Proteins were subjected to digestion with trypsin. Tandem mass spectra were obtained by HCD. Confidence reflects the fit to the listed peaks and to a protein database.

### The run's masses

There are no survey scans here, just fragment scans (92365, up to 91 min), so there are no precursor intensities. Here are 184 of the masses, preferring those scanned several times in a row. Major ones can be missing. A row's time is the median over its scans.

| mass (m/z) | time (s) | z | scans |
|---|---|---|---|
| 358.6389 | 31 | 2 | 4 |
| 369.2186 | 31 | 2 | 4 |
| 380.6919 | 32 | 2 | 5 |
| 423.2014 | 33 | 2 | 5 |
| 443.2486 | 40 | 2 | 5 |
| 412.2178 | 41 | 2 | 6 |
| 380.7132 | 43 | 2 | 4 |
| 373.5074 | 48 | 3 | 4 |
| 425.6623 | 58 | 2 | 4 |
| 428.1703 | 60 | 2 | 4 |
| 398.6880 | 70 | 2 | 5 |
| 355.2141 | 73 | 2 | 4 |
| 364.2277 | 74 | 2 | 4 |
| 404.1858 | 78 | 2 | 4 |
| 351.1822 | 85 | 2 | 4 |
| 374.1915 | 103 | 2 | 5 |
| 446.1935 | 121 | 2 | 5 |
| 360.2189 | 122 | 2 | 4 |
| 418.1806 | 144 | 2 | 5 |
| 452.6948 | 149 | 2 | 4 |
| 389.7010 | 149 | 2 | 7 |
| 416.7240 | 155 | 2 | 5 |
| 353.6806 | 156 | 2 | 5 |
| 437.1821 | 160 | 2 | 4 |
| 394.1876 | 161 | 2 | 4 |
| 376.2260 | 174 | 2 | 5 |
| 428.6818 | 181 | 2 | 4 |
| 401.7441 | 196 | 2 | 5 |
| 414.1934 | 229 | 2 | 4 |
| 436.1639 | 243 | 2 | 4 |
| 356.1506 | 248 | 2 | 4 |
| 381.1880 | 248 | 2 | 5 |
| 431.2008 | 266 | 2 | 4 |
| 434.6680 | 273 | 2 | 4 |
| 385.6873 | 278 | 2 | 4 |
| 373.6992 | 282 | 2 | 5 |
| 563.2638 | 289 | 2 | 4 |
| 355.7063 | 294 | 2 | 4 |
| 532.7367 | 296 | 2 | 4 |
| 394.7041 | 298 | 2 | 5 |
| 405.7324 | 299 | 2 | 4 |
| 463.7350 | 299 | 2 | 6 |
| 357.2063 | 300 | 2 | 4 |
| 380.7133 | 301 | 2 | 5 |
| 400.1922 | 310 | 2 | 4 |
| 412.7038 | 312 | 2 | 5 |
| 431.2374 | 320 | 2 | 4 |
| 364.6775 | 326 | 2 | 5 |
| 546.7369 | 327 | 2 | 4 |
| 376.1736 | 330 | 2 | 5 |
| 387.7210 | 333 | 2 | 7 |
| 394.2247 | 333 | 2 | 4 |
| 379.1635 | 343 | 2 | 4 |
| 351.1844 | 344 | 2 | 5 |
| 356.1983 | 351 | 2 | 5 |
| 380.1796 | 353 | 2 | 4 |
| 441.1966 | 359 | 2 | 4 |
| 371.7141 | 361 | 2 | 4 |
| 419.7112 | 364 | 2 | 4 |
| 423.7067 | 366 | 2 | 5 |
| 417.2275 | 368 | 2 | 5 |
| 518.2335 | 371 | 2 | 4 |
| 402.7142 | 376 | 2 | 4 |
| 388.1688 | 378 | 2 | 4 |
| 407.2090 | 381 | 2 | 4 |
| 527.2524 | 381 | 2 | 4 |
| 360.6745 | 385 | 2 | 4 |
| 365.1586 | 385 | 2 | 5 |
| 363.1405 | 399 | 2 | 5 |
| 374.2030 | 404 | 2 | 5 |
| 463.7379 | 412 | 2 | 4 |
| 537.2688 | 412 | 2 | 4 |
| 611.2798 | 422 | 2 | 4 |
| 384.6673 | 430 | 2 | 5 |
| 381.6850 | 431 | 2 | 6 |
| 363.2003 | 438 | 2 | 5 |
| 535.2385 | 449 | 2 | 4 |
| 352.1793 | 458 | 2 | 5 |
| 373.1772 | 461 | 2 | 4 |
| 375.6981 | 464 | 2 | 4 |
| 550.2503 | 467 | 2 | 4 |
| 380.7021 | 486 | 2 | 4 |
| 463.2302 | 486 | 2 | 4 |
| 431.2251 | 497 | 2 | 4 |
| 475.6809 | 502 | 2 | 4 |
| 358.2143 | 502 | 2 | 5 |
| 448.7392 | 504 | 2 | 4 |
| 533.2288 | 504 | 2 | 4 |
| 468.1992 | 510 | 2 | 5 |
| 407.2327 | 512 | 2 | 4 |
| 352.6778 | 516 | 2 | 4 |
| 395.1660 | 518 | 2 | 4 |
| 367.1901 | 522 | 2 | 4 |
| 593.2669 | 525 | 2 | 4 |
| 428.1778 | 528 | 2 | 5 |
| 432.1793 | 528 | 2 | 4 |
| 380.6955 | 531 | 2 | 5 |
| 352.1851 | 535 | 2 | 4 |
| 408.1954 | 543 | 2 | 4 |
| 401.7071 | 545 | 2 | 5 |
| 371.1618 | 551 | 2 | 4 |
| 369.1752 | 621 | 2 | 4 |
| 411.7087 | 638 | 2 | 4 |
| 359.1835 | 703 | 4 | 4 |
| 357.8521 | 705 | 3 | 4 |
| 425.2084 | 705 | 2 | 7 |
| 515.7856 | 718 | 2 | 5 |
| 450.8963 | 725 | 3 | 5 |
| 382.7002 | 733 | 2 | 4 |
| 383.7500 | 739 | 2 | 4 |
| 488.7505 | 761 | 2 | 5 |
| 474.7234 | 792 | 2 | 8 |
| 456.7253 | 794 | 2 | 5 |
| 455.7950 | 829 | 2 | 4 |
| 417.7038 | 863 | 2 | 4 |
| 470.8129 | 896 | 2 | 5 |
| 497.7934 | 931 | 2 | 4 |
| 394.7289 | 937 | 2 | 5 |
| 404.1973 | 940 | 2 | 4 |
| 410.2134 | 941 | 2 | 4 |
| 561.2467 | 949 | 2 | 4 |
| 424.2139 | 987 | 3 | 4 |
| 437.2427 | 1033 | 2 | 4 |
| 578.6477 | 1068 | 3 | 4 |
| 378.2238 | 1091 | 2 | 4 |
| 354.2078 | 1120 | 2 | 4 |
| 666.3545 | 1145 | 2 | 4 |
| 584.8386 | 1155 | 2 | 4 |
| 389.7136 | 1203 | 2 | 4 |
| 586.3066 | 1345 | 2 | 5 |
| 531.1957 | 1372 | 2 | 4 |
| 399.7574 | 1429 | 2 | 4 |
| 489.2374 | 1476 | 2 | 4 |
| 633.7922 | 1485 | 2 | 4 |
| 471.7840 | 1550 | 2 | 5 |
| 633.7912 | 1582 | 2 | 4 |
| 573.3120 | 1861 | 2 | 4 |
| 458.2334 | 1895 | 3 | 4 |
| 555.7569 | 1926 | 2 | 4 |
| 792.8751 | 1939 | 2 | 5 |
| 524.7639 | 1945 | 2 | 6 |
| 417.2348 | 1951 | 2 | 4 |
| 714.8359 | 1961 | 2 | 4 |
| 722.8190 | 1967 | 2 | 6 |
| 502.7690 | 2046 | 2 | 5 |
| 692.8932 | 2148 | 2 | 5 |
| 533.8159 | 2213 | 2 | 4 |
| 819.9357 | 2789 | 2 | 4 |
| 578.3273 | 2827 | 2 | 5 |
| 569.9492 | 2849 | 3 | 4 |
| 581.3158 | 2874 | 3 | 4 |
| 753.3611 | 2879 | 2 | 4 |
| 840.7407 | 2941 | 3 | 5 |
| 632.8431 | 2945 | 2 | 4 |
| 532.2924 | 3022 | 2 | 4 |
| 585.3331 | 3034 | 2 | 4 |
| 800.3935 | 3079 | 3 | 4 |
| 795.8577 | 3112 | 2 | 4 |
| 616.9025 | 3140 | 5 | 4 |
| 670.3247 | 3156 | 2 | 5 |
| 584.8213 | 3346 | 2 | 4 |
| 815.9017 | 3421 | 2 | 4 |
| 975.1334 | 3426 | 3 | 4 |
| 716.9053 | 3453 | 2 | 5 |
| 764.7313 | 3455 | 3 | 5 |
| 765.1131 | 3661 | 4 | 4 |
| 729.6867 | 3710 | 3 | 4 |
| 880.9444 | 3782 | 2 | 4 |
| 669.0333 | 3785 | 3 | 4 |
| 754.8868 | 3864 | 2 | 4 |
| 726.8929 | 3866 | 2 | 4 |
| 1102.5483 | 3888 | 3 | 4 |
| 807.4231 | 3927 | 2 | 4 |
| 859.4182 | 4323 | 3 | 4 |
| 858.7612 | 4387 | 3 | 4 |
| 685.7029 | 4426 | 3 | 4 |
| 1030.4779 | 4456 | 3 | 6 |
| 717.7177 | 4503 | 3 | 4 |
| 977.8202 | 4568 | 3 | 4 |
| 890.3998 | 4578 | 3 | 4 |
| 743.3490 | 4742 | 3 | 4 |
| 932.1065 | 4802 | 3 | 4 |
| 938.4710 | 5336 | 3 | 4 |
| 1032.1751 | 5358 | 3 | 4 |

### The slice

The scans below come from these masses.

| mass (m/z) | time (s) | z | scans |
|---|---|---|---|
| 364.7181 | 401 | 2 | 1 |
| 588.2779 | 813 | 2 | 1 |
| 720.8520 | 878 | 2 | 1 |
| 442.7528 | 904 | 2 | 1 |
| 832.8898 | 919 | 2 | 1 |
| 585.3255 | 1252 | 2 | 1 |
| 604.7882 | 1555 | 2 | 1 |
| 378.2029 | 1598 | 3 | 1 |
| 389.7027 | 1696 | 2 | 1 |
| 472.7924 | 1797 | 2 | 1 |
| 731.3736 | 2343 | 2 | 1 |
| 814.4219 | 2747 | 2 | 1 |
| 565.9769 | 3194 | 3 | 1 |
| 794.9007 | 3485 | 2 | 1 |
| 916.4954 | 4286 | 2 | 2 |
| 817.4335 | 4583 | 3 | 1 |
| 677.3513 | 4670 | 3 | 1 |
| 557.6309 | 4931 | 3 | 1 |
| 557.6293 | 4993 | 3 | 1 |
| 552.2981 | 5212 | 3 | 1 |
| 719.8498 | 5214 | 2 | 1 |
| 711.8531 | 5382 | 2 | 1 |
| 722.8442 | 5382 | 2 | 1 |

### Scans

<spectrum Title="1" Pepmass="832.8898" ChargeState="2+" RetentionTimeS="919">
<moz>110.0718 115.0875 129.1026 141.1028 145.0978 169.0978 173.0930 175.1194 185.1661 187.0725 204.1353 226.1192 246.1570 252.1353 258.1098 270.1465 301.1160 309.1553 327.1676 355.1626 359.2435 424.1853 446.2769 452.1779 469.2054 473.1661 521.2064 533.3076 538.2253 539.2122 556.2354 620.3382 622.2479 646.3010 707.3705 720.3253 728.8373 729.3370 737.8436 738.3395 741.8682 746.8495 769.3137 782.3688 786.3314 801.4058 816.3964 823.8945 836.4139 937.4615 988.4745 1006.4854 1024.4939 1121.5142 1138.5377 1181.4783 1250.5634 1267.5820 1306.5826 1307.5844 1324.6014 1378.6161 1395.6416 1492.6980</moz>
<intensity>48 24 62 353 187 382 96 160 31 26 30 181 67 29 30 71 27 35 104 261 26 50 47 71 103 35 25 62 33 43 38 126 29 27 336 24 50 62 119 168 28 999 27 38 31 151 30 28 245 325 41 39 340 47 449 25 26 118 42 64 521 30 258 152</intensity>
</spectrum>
Possible sequences:
  TAPAGENSTESSSSLAR | 99%
Assigned peaks:
- y1, 175.1194
- y2, 246.1570
- y3, 359.2435
- y4, 446.2769
- y5, 533.3076
- y6, 620.3382
- y7, 707.3705
- y8, 836.4139
- y9, 937.4615
- y10, 1024.4939
- y11, 1138.5377
- y12, 1267.5820
- y13, 1324.6014
- y14, 1395.6416
- y15, 1492.6980
- y15++, 746.8495
- y16++, 782.3688
- b2, 173.0930
- b3, 270.1465
- y10-H2O, 1006.4854
- y11-NH3, 1121.5142
- y12-NH3, 1250.5634
- y13-H2O, 1306.5826
- y13-NH3, 1307.5844
- y14-NH3, 1378.6161
- y15-H2O++, 737.8436
- y15-NH3++, 738.3395
- b3-H2O, 252.1353
- a2, 145.0978
- precursor-H2O++, 823.8945
- int. AP-CO, 141.1028
- int. AP, 169.0978
- int. GE, 187.0725
- int. PAG, 226.1192
- int. AGE, 258.1098
- int. GEN, 301.1160
- int. PAGE, 355.1626
- int. PAGEN, 469.2054
- int. PAGENS, 556.2354

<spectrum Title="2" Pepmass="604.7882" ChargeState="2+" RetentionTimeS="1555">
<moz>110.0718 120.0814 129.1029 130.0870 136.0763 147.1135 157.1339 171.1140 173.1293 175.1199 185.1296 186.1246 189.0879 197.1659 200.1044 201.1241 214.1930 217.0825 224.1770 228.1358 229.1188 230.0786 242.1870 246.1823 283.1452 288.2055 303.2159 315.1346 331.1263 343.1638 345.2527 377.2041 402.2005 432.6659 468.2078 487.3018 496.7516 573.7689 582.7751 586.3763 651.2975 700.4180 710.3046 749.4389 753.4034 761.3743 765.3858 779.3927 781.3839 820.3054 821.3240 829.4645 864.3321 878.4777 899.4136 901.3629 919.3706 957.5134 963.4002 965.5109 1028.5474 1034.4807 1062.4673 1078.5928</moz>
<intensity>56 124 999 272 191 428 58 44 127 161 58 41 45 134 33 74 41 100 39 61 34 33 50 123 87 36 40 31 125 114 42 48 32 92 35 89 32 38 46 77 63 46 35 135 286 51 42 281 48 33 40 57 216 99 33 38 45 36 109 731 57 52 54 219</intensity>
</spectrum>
Possible sequences:
  TDNVPAEDVVK with a sodium ion in place of a proton (+21.982 Da); the site is not settled | 90%
Assigned peaks:
- y1, 147.1135
- y2, 246.1823
- y3, 345.2527
- y7, 779.3927
- y9++, 496.7516
- b2, 217.0825
- b3, 331.1263
- b8, 864.3321
- b9, 963.4002
- b10, 1062.4673
- y1-H2O, 129.1029
- y1-NH3, 130.0870
- y7-H2O, 761.3743
- a2, 189.0879
- a10, 1034.4807

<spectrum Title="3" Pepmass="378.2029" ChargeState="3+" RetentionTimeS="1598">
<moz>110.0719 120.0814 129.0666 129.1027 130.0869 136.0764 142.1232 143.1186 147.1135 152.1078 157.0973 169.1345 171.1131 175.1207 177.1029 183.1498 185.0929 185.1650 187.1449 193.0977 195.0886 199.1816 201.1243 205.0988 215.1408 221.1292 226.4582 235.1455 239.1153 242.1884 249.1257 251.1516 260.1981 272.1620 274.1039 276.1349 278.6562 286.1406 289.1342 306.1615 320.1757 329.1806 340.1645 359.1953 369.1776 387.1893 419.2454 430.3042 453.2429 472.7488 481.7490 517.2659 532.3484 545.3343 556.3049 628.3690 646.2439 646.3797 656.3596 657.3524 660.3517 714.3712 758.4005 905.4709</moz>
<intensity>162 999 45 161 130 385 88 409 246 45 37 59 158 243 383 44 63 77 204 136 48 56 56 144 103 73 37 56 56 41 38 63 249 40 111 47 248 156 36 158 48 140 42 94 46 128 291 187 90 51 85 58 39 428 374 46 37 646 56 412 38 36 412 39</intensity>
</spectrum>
Possible sequences:
  VAGFTTHLMR | 99%
Assigned peaks:
- y1, 175.1207
- y2, 306.1615
- y3, 419.2454
- y4, 556.3049
- y4++, 278.6562
- y5, 657.3524
- y5++, 329.1806
- y6, 758.4005
- y7, 905.4709
- y7++, 453.2429
- y8++, 481.7490
- y9++, 517.2659
- b2, 171.1131
- y2-NH3, 289.1342
- y5-H2O++, 320.1757
- y8-H2O++, 472.7488
- a2, 143.1186
- int. AG, 129.0666
- int. GF-CO, 177.1029
- int. GF, 205.0988
- int. FT-CO, 221.1292
- int. TH, 239.1153
- int. FT, 249.1257
- int. HL, 251.1516
- int. AGF, 276.1349
- int. TTH, 340.1645
- imm. H, 110.0719
- imm. F, 120.0814

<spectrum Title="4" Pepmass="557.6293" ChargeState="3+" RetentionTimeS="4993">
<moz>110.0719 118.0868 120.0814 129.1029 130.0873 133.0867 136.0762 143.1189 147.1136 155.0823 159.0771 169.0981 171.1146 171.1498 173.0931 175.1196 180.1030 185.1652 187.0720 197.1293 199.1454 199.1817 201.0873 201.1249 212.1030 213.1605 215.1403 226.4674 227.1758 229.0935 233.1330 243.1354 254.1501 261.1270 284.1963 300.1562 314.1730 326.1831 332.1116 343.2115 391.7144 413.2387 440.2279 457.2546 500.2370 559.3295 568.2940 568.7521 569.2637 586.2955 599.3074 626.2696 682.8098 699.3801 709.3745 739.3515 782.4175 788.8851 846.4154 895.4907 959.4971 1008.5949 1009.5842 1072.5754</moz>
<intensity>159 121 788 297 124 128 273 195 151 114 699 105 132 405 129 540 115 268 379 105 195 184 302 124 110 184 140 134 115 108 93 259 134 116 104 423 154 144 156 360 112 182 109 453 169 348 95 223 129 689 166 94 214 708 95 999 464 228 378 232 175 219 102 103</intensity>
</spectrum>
Possible sequences:
  DAIEAVLLM[Oxidation]IENPAR | 99%
Assigned peaks:
- y1, 175.1196
- y3, 343.2115
- y4, 457.2546
- y5, 586.2955
- y6, 699.3801
- y7, 846.4154
- y8, 959.4971
- y9, 1072.5754
- b2, 187.0720
- b3, 300.1562
- b5, 500.2370
- b6, 599.3074
- y3-NH3, 326.1831
- y4-NH3, 440.2279
- y5-NH3, 569.2637
- y7-CH4SO, 782.4175
- a2, 159.0771
- int. AVL, 284.1963
- int. AIE, 314.1730
- int. IEAV, 413.2387

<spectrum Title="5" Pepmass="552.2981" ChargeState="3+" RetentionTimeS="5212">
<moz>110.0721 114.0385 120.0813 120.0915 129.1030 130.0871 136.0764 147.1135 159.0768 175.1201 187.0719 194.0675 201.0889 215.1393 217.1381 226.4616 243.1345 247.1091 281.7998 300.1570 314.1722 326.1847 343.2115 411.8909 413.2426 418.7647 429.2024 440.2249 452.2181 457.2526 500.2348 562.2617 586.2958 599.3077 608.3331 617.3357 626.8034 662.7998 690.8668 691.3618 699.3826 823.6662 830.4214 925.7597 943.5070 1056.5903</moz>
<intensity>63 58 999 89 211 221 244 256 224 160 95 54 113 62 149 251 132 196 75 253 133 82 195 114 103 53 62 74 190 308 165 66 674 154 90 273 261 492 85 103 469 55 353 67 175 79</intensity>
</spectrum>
Against scan 4, the neutral mass is about 15.99 Da lighter. Shared peaks include scan 4's b3, b5, b6, y1, y3, y4, y5 and y6. Moved by the same mass: scan 4's y7 to 830.4214, y8 to 943.5070, y9 to 1056.5903.
Possible sequences:
  DAIEAVLLMIENPAR | 99%
Assigned peaks:
- y1, 175.1201
- y3, 343.2115
- y4, 457.2526
- y5, 586.2958
- y6, 699.3826
- y7, 830.4214
- y8, 943.5070
- y9, 1056.5903
- b2, 187.0719
- b3, 300.1570
- b4, 429.2024
- b5, 500.2348
- b6, 599.3077
- y3-NH3, 326.1847
- y4-NH3, 440.2249
- a2, 159.0768
- int. EA, 201.0889
- int. IE-CO, 215.1393
- int. IE, 243.1345
- int. AIE, 314.1722
- int. IEAV, 413.2426

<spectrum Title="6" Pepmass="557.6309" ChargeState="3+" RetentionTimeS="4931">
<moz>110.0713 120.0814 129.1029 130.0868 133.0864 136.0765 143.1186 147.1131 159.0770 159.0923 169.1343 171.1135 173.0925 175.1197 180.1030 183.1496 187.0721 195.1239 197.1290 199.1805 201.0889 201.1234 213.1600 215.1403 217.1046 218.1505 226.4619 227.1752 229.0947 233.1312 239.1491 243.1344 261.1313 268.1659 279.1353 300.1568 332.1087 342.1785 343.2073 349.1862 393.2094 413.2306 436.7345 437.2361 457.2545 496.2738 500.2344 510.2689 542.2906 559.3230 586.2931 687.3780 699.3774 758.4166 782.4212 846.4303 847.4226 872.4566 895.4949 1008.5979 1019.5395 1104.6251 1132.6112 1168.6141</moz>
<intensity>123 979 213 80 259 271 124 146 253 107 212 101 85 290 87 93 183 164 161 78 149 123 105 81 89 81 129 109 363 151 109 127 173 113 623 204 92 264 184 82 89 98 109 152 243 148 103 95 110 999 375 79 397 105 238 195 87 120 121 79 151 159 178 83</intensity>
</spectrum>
The same precursor as scan 4. The peaks in common include scan 4's b3, b5, y1, y3, y4, y5, y6 and y7.
Possible sequences:
  DAIEAVLLM[Oxidation]IENPAR | 99%
Assigned peaks:
- y1, 175.1197
- y3, 343.2073
- y4, 457.2545
- y5, 586.2931
- y6, 699.3774
- y7, 846.4303
- b2, 187.0721
- b3, 300.1568
- b5, 500.2344
- y7-CH4SO, 782.4212
- a2, 159.0770

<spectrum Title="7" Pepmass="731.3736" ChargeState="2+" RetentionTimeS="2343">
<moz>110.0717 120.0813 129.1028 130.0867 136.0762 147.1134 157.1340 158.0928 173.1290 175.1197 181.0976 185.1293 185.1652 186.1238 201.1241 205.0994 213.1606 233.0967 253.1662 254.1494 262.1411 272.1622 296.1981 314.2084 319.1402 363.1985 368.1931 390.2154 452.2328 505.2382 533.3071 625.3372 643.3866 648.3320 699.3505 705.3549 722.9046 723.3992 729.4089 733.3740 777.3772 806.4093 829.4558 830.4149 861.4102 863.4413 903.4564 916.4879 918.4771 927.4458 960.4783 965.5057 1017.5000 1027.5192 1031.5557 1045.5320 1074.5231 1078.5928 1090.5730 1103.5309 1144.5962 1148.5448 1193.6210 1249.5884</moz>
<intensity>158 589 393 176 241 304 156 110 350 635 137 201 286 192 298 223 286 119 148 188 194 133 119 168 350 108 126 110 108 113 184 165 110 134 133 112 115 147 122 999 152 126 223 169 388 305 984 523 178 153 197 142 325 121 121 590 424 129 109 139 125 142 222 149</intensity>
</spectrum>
Possible sequences:
  VLTMNPTGDLSSAR | 99%
Assigned peaks:
- y1, 175.1197
- y5, 533.3071
- y6, 648.3320
- y7, 705.3549
- y8, 806.4093
- y9, 903.4564
- y9++, 452.2328
- y10, 1017.5000
- y11, 1148.5448
- y12, 1249.5884
- b2, 213.1606
- b3, 314.2084
- y1-NH3, 158.0928
- b3-H2O, 296.1981
- a2, 185.1652
Probably mixed in: LASINVENIESNR, charge 2, m/z 729.88; its peaks: b2 185.1293, b3 272.1622, y4 505.2382, y7 861.4102, y8 960.4783, y9 1074.5231

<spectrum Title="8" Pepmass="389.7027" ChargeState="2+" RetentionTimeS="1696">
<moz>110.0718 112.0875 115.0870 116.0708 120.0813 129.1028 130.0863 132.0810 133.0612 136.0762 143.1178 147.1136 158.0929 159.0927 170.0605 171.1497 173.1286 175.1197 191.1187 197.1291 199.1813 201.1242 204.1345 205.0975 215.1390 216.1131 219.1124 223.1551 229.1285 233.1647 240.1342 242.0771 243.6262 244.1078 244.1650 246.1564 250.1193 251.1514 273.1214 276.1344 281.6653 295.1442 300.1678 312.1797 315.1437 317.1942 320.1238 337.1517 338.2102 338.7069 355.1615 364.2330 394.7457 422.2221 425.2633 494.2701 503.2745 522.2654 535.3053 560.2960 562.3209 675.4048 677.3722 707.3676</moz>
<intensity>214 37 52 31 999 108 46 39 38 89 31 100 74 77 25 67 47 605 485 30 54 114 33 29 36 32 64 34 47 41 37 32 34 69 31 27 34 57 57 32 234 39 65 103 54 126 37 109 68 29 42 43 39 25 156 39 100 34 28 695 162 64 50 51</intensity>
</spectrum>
Possible sequences:
  AFGWAAR | 99%
Assigned peaks:
- y1, 175.1197
- y2, 246.1564
- y3, 317.1942
- y4, 503.2745
- y5, 560.2960
- y6, 707.3676
- b2, 219.1124
- b3, 276.1344
- y1-NH3, 158.0929
- y2-NH3, 229.1285
- y3-NH3, 300.1678
- y4-NH3++, 243.6262
- a2, 191.1187
- int. FG, 205.0975
- int. GW-CO, 216.1131
- int. GW, 244.1078
- int. GWA, 315.1437
- imm. R-NH3, 112.0875
- imm. F, 120.0813
- imm. W, 159.0927

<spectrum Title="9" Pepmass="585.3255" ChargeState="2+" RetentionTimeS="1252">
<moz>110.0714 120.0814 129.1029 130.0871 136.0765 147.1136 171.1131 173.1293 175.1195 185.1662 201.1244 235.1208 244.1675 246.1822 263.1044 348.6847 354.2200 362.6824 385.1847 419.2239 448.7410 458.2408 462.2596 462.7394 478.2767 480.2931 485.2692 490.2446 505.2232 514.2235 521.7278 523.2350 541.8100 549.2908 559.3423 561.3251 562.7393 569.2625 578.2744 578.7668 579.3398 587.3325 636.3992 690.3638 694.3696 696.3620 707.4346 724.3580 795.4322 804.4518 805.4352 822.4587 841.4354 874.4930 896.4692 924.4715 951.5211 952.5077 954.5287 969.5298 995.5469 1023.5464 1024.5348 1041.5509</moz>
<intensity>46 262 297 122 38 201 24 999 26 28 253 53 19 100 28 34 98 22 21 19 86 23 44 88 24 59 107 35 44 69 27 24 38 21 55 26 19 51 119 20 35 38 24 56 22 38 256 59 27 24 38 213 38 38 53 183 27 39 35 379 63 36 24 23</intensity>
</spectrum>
Possible sequences:
  SLFDARPHVK | 99%
Assigned peaks:
- y1, 147.1136
- y2, 246.1822
- y4, 480.2931
- y5, 636.3992
- y6, 707.4346
- y6++, 354.2200
- y7, 822.4587
- y8, 969.5298
- y8++, 485.2692
- y9++, 541.8100
- b2, 201.1244
- b6, 690.3638
- b8, 924.4715
- b8++, 462.7394
- b9, 1023.5464
- y1-H2O, 129.1029
- y1-NH3, 130.0871
- y7-H2O, 804.4518
- y7-NH3, 805.4352
- y8-H2O, 951.5211
- y8-NH3, 952.5077
- a2, 173.1293
- a9, 995.5469
- int. PH, 235.1208
- int. FD, 263.1044
- int. ARPH, 462.2596
- int. FDAR, 490.2446
- imm. H, 110.0714
- imm. F, 120.0814

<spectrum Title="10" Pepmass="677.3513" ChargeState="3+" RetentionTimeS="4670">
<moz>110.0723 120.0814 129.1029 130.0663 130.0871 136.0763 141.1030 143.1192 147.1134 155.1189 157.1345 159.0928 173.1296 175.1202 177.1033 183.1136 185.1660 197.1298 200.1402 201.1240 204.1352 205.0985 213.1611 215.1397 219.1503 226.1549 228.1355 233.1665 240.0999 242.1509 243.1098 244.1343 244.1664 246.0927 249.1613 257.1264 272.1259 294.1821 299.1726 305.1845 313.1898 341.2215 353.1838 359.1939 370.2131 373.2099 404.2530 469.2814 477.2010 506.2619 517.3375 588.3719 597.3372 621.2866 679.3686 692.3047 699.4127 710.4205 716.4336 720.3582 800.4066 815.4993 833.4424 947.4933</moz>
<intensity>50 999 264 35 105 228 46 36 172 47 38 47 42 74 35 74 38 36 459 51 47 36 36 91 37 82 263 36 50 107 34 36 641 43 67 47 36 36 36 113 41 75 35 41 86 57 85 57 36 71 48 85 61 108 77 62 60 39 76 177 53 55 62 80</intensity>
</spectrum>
Possible sequences:
  NILQQLQNMNIVDFDPK | 99%
Assigned peaks:
- y1, 147.1134
- y2, 244.1664
- y3, 359.1939
- y4, 506.2619
- y5, 621.2866
- y6, 720.3582
- y7, 833.4424
- y8, 947.4933
- b2, 228.1355
- b3, 341.2215
- b4, 469.2814
- b5, 597.3372
- b6, 710.4205
- y1-H2O, 129.1029
- y1-NH3, 130.0871
- y2-H2O, 226.1549
- a2, 200.1402
- int. IV-CO, 185.1660
- int. IV, 213.1611
- int. LQ, 242.1509
- int. QN, 243.1098
- int. NM, 246.0927
- int. QQ, 257.1264
- int. VDFD, 477.2010
- imm. F, 120.0814

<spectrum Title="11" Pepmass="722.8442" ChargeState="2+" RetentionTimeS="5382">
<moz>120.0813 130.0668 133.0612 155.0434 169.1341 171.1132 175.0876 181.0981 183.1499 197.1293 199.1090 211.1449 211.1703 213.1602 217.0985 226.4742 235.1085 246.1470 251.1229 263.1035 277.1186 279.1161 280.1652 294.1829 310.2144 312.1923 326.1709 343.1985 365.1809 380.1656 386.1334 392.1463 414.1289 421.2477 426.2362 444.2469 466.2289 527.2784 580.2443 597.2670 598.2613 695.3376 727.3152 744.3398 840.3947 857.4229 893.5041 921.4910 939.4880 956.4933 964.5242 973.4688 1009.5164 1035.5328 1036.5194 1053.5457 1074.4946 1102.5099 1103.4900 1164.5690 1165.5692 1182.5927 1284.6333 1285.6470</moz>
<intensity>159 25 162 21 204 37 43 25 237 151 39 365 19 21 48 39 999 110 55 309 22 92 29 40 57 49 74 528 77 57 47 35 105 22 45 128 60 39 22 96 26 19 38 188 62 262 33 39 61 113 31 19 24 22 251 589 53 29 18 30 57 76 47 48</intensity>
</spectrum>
Possible sequences: unidentified

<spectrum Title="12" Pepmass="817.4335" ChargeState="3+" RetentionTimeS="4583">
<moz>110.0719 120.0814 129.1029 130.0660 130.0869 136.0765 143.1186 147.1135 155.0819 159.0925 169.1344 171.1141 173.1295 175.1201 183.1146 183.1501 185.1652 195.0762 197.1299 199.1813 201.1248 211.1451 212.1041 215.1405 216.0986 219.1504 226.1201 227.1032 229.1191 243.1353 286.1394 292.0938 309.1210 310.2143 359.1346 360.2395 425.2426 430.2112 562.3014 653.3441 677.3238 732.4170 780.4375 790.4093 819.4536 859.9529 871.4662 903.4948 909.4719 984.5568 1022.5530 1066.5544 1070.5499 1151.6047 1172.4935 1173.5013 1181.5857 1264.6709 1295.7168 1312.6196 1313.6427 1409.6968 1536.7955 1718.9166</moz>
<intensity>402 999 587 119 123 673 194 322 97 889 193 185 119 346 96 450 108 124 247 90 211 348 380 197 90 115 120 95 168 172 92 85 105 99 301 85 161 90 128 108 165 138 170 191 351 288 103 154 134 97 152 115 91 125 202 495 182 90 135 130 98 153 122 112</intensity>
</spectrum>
Possible sequences:
  NPNPVPIPLVDIDYLIDSDGRK | 99%
Assigned peaks:
- y1, 147.1135
- y3, 360.2395
- y5, 562.3014
- y6, 677.3238
- y7, 790.4093
- y8, 903.4948
- y9, 1066.5544
- y10, 1181.5857
- y12, 1409.6968
- y15, 1718.9166
- y15++, 859.9529
- b2, 212.1041
- y1-H2O, 129.1029
- y1-NH3, 130.0869
- b2-NH3, 195.0762
- b3-NH3, 309.1210
- int. VPI, 310.2143
- int. PLVD, 425.2426
- imm. Y, 136.0765

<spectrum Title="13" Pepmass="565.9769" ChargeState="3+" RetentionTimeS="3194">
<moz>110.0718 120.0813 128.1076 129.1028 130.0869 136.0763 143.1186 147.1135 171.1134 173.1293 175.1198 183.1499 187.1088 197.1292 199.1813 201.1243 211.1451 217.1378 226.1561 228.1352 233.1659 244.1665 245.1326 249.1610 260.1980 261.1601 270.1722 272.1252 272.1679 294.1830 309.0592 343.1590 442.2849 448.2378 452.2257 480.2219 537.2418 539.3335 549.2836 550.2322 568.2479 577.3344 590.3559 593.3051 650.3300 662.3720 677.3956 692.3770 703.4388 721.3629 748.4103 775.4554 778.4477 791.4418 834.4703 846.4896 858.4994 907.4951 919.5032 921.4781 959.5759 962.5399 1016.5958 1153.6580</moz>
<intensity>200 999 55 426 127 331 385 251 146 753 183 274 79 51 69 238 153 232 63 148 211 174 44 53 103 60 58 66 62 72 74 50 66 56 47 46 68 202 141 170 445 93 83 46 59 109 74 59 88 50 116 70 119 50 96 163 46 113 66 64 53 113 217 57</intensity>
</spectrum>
Possible sequences:
  KYGQKQILNSTYPR | 45%
  SIYLLIKGGNDEVFK | 10%
  another sequence or form | 45%
Assigned peaks, assuming the first:
- y1, 175.1198
- y2, 272.1679
- b7, 846.4896
- b8, 959.5759
- imm. Y, 136.0763

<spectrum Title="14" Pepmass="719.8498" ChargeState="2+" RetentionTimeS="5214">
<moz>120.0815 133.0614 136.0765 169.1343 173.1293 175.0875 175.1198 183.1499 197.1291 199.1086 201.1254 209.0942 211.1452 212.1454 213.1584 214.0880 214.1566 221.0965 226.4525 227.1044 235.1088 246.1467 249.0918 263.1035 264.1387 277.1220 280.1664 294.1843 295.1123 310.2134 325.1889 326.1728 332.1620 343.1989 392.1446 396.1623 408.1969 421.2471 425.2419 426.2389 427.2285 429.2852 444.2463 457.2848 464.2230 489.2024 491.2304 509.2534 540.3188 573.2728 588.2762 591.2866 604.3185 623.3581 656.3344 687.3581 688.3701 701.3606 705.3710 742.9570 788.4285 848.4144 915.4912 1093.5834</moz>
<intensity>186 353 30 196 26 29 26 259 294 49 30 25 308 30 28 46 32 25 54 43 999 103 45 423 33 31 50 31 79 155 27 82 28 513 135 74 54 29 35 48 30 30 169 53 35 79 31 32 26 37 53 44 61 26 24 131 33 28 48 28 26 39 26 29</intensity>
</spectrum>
Possible sequences:
  DFEPVLFM[Oxidation]TPLN | 99%
Assigned peaks:
- y1, 133.0614
- y2, 246.1467
- y3, 343.1989
- y4, 444.2463
- y5, 591.2866
- b2, 263.1035
- b3, 392.1446
- b4, 489.2024
- b5, 588.2762
- b6, 701.3606
- b7, 848.4144
- y3-H2O, 325.1889
- y3-NH3, 326.1728
- y4-H2O, 426.2389
- y5-H2O, 573.2728
- a2, 235.1088
- int. PV-CO, 169.1343
- int. PL-CO, 183.1499
- int. PV, 197.1291
- int. TP, 199.1086
- int. EP-H2O, 209.0942
- int. PL, 211.1452
- int. M[Oxidation]T-CO, 221.0965
- int. EP, 227.1044
- int. M[Oxidation]T, 249.0918
- int. FE, 277.1220
- int. FM[Oxidation], 295.1123
- int. PVL, 310.2134
- int. FM[Oxidation]T, 396.1623
- int. LFM[Oxidation], 408.1969
- int. PVLF, 457.2848
- int. PVLFM[Oxidation], 604.3185
- int. PVLFM[Oxidation]T, 705.3710
- imm. F, 120.0815

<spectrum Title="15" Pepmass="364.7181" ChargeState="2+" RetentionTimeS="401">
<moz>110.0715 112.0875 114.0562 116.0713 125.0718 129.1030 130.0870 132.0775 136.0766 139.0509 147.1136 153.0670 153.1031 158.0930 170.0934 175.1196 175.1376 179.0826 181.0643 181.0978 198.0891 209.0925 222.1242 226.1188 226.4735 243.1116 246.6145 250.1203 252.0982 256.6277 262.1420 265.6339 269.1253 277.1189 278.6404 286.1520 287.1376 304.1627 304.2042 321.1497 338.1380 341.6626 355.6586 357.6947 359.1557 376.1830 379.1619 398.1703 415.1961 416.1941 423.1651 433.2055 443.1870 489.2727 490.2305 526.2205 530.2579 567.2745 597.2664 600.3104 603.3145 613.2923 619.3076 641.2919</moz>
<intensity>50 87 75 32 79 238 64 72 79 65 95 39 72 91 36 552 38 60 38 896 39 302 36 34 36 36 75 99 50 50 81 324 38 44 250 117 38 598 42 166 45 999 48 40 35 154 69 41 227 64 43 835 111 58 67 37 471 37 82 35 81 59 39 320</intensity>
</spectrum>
Possible sequences: no reliable match

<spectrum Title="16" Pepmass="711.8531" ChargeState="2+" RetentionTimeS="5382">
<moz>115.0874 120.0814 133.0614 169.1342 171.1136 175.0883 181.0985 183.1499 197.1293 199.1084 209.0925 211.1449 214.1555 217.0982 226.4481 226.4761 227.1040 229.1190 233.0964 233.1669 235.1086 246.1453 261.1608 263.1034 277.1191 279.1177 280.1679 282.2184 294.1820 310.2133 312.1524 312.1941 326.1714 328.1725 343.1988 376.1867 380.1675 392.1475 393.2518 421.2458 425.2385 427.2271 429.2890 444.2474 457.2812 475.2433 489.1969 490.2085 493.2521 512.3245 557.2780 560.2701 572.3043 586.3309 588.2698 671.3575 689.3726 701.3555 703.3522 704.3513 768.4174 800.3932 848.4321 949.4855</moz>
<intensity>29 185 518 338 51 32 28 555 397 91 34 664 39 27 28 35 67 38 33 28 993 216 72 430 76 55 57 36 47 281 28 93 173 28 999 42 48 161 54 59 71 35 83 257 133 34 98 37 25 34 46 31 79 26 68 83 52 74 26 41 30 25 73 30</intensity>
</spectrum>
Relative to scan 14, this peptide measures about 15.99 Da lighter. The peaks in common include scan 14's b3, b4, b5, b6, y1, y2, y3 and y4.
Possible sequences:
  DFEPVLFMTPLN | 99%
Assigned peaks:
- y1, 133.0614
- y2, 246.1453
- y3, 343.1988
- y4, 444.2474
- b2, 263.1034
- b3, 392.1475
- b4, 489.1969
- b5, 588.2698
- b6, 701.3555
- y2-NH3, 229.1190
- y3-NH3, 326.1714
- y5-H2O, 557.2780
- y6-H2O, 704.3513
- a2, 235.1086
- a5, 560.2701
- int. PV-CO, 169.1342
- int. TP-CO, 171.1136
- int. TP-H2O, 181.0985
- int. PL-CO, 183.1499
- int. PV, 197.1293
- int. TP, 199.1084
- int. EP-H2O, 209.0925
- int. PL, 211.1449
- int. EP, 227.1040
- int. MT, 233.0964
- int. LF-CO, 233.1669
- int. LF, 261.1608
- int. FE, 277.1191
- int. FM, 279.1177
- int. TPL-H2O, 294.1820
- int. PVL, 310.2133
- int. TPL, 312.1941
- int. FMT, 380.1675
- int. PVLF, 457.2812
- int. LFMT, 493.2521
- int. PVLFMT, 689.3726
- imm. F, 120.0814

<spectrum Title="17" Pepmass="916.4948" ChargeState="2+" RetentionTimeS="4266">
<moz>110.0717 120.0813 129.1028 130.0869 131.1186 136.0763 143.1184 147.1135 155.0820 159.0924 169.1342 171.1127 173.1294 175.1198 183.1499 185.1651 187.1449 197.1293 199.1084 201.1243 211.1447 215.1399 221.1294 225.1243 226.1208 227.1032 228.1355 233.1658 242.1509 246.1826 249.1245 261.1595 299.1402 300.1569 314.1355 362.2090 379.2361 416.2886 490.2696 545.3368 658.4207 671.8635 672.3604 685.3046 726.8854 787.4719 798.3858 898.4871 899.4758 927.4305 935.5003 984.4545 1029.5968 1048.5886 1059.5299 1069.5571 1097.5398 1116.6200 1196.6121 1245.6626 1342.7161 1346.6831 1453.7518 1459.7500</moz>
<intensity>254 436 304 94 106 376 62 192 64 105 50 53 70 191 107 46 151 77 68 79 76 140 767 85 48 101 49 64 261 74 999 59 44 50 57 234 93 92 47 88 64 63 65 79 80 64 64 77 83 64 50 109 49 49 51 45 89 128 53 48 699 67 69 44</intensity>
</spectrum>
Possible sequences:
  TFLQPESIEELEGIVK | 90%
Assigned peaks:
- y1, 147.1135
- y2, 246.1826
- y4, 416.2886
- y5, 545.3368
- y6, 658.4207
- y9, 1029.5968
- y10, 1116.6200
- y11, 1245.6626
- y12, 1342.7161
- y12++, 671.8635
- b2, 249.1245
- b3, 362.2090
- b4, 490.2696
- y1-H2O, 129.1028
- y1-NH3, 130.0869
- y8-H2O, 898.4871
- y8-NH3, 899.4758
- y13-NH3, 1453.7518
- y13-H2O++, 726.8854
- a2, 221.1294
- int. GI-CO, 143.1184
- int. GI, 171.1127
- int. SI-CO, 173.1294
- int. PE-CO, 199.1084
- int. SI, 201.1243
- int. QP, 226.1208
- int. PE, 227.1032
- int. FL-CO, 233.1658
- int. LQ, 242.1509
- int. FL, 261.1595
- int. LEG, 300.1569
- int. PES, 314.1355
- int. PESIEE, 685.3046
- imm. F, 120.0813
- y12++ iso1, 672.3604

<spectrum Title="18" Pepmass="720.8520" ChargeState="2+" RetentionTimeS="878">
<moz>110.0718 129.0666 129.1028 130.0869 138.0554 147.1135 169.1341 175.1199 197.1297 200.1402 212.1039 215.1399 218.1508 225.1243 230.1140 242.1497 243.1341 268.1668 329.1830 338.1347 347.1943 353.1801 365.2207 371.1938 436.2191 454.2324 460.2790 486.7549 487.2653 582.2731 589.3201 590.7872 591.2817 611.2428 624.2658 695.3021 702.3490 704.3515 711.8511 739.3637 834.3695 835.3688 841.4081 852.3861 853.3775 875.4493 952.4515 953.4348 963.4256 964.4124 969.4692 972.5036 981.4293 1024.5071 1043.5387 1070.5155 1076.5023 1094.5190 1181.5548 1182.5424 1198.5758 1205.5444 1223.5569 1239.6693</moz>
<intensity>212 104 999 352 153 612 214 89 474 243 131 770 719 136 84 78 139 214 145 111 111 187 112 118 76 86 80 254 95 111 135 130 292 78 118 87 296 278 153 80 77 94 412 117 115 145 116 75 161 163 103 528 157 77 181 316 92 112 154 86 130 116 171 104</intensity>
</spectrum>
Possible sequences:
  EIQTQHDELEAK | 99%
Assigned peaks:
- y1, 147.1135
- y2, 218.1508
- y3, 347.1943
- y4, 460.2790
- y5, 589.3201
- y6, 704.3515
- y7, 841.4081
- y8, 969.4692
- y9, 1070.5155
- y10, 1198.5758
- b2, 243.1341
- b3, 371.1938
- b7, 852.3861
- b8, 981.4293
- b9, 1094.5190
- b10, 1223.5569
- y1-H2O, 129.1028
- y1-NH3, 130.0869
- y2-H2O, 200.1402
- y3-H2O, 329.1830
- y10-NH3, 1181.5548
- y10-H2O++, 590.7872
- y10-NH3++, 591.2817
- b2-H2O, 225.1243
- b3-H2O, 353.1801
- b4-H2O, 454.2324
- b7-H2O, 834.3695
- b7-NH3, 835.3688
- b8-H2O, 963.4256
- b8-NH3, 964.4124
- b9-H2O, 1076.5023
- b10-H2O, 1205.5444
- a2, 215.1399
- a8, 953.4348
- precursor-H2O++, 711.8511
- int. QT-H2O, 212.1039
- int. QT, 230.1140
- int. IQ, 242.1497
- imm. H, 110.0718

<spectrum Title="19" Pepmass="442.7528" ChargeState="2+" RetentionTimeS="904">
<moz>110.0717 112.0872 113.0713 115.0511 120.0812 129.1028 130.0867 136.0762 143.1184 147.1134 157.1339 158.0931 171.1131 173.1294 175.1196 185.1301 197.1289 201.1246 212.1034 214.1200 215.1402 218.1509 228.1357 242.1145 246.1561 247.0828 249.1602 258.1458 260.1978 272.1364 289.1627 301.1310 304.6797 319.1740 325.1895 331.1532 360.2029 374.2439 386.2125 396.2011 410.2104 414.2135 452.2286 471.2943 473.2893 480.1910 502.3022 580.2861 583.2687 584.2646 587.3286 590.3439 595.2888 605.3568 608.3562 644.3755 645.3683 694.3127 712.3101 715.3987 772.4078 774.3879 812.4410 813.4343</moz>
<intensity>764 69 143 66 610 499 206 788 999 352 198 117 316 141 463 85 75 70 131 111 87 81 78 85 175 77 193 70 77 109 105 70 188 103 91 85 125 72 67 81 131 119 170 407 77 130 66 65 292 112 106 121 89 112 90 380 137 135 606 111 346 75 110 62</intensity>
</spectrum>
Possible sequences:
  LYHPNLK | 95%
Assigned peaks:
- y1, 147.1134
- y2, 260.1978
- y3, 374.2439
- y4, 471.2943
- y5, 608.3562
- y5++, 304.6797
- y6++, 386.2125
- b3, 414.2135
- y1-H2O, 129.1028
- y1-NH3, 130.0867
- b3-H2O, 396.2011
- a2, 249.1602
- int. PNL, 325.1895
- imm. H, 110.0717
- imm. Y, 136.0762

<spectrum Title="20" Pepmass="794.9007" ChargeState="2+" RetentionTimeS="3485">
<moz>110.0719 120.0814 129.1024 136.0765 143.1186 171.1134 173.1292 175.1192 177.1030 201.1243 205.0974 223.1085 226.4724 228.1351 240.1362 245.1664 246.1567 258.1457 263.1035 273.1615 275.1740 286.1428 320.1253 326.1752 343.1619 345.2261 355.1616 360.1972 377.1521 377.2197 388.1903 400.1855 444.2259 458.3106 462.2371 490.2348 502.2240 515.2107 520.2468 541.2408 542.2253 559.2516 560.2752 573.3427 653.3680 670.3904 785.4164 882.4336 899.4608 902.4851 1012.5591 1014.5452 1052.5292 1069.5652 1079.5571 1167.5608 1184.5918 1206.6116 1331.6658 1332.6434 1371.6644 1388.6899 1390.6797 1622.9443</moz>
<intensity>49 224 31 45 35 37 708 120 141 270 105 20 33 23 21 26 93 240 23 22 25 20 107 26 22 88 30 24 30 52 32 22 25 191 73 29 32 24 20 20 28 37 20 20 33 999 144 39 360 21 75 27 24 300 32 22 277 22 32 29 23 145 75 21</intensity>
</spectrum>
Possible sequences:
  SIGFDGLNDPDIVAR | 99%
Assigned peaks:
- y1, 175.1192
- y2, 246.1567
- y3, 345.2261
- y4, 458.3106
- y5, 573.3427
- y6, 670.3904
- y7, 785.4164
- y8, 899.4608
- y9, 1012.5591
- y10, 1069.5652
- y11, 1184.5918
- y12, 1331.6658
- y13, 1388.6899
- b2, 201.1243
- b3, 258.1457
- b5, 520.2468
- y6-NH3, 653.3680
- y8-NH3, 882.4336
- y10-NH3, 1052.5292
- y11-NH3, 1167.5608
- y13-NH3, 1371.6644
- b3-H2O, 240.1362
- b6-H2O, 559.2516
- a2, 173.1292
- int. IG-CO, 143.1186
- int. IG, 171.1134
- int. GF-CO, 177.1030
- int. GF, 205.0974
- int. LN, 228.1351
- int. FD, 263.1035
- int. DGL, 286.1428
- int. GFD, 320.1253
- int. PDI, 326.1752
- int. LND, 343.1619
- int. DGLN, 400.1855
- imm. F, 120.0814

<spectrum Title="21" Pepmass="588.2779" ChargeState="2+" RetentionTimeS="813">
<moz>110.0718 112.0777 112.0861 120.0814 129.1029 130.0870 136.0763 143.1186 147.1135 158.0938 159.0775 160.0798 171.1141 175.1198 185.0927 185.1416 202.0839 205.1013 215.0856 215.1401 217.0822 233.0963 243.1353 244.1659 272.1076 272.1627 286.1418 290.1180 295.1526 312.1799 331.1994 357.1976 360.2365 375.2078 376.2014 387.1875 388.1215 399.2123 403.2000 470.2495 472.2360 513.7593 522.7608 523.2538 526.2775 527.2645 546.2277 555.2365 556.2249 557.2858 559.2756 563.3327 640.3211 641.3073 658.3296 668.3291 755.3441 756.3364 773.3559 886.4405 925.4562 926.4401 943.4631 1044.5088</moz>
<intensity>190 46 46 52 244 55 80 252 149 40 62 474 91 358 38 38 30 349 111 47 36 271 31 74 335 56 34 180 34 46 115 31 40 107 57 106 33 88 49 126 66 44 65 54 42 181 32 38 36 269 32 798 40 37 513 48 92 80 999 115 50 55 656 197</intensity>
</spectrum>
Possible sequences:
  MTGIDTSASHR | 99%
Assigned peaks:
- y1, 175.1198
- y2, 312.1799
- y3, 399.2123
- y4, 470.2495
- y5, 557.2858
- y6, 658.3296
- y7, 773.3559
- y8, 886.4405
- y9, 943.4631
- y9++, 472.2360
- y10, 1044.5088
- y10++, 522.7608
- b2, 233.0963
- b3, 290.1180
- b4, 403.2000
- y1-NH3, 158.0938
- y2-NH3, 295.1526
- y6-H2O, 640.3211
- y6-NH3, 641.3073
- y7-H2O, 755.3441
- y7-NH3, 756.3364
- y9-H2O, 925.4562
- y9-NH3, 926.4401
- y10-H2O++, 513.7593
- b2-H2O, 215.0856
- b3-H2O, 272.1076
- a2, 205.1013
- a4, 375.2078
- int. GI-CO, 143.1186
- int. TG, 159.0775
- int. GI, 171.1141
- int. DT, 217.0822
- int. TGI, 272.1627
- int. GID, 286.1418
- int. TGID, 387.1875
- imm. H, 110.0718
- imm. R-NH3, 112.0861

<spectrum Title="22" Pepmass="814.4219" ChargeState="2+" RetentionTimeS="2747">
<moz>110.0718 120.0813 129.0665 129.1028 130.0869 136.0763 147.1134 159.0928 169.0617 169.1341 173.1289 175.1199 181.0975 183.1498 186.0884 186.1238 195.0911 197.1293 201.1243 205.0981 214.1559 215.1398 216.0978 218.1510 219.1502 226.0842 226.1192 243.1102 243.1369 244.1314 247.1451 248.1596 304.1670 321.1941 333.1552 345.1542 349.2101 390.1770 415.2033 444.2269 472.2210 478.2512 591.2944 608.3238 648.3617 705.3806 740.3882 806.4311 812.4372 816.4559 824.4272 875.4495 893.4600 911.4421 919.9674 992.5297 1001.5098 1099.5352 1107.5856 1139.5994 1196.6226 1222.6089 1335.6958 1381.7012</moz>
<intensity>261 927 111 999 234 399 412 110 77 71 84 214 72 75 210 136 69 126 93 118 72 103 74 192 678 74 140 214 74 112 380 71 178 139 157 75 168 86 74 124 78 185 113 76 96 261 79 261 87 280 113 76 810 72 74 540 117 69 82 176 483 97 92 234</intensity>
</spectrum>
Possible sequences:
  VFGQGFVSTGGIETTK | 70%
  VFGQGFVSTGGLETTK | 30%
Assigned peaks, assuming the first:
- y1, 147.1134
- y2, 248.1596
- y3, 349.2101
- y4, 478.2512
- y6, 648.3617
- y7, 705.3806
- y8, 806.4311
- y9, 893.4600
- y10, 992.5297
- y11, 1139.5994
- y12, 1196.6226
- y14, 1381.7012
- b2, 247.1451
- b3, 304.1670
- y1-H2O, 129.1028
- y1-NH3, 130.0869
- y9-H2O, 875.4495
- b4-NH3, 415.2033
- b5-NH3, 472.2210
- a2, 219.1502
- int. GQ, 186.0884
- int. FG, 205.0981
- int. IE-CO, 215.1398
- int. TGG, 216.0978
- int. GQG, 243.1102
- int. IE, 243.1369
- int. FGQ, 333.1552
- int. FGQG, 390.1770
- imm. F, 120.0813

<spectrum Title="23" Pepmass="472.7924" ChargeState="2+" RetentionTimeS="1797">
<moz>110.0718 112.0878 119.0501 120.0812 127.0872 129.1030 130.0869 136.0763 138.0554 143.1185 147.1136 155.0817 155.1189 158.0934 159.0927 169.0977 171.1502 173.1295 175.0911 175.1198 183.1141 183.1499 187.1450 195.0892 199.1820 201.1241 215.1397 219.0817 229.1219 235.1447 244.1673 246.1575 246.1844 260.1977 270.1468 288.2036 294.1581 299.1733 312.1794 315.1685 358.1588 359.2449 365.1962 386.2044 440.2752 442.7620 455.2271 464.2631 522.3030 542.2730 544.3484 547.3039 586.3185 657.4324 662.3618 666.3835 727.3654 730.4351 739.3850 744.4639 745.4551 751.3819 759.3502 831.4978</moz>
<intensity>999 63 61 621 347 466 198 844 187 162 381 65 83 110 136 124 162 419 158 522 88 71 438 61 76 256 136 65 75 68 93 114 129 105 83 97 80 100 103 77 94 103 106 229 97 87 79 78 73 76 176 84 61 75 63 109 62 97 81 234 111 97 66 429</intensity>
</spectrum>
Possible sequences:
  ISSINAIVK | 99%
Assigned peaks:
- y1, 147.1136
- y2, 246.1844
- y5, 544.3484
- y6, 657.4324
- y7, 744.4639
- y8, 831.4978
- b2, 201.1241
- b6, 586.3185
- y1-H2O, 129.1030
- y1-NH3, 130.0869
- b2-H2O, 183.1141
- b3-H2O, 270.1468
- a2, 173.1295
- int. INA, 299.1733
- int. SIN, 315.1685
- int. SINA, 386.2044

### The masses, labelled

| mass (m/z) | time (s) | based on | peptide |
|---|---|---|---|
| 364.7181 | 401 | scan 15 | no label |
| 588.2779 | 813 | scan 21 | MTGIDTSASHR |
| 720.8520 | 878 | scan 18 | EIQTQHDELEAK |
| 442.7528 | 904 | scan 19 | LYHPNLK |
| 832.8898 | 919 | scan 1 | TAPAGENSTESSSSLAR |
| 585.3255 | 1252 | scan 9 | SLFDARPHVK |
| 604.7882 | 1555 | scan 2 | TDNVPAEDVVK plus a sodium ion in place of a proton (+21.982 Da), site not determined |
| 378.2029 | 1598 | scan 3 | VAGFTTHLMR |
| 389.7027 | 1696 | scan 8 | AFGWAAR |
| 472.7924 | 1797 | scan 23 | ISSINAIVK |
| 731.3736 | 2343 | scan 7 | VLTMNPTGDLSSAR |
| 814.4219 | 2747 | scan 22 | VFGQGFVSTGGIETTK (I or L uncertain) |
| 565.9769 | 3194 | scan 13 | KYGQKQILNSTYPR (only a guess) |
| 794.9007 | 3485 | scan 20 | SIGFDGLNDPDIVAR |
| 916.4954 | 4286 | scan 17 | TFLQPESIEELEGIVK |
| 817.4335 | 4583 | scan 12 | NPNPVPIPLVDIDYLIDSDGRK |
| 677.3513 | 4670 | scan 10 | NILQQLQNMNIVDFDPK |
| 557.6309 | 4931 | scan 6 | DAIEAVLLM[Oxidation]IENPAR |
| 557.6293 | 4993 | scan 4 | DAIEAVLLM[Oxidation]IENPAR |
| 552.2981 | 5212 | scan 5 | DAIEAVLLMIENPAR |
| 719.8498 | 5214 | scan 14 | DFEPVLFM[Oxidation]TPLN |
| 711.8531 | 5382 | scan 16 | DFEPVLFMTPLN |
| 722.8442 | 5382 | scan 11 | no label |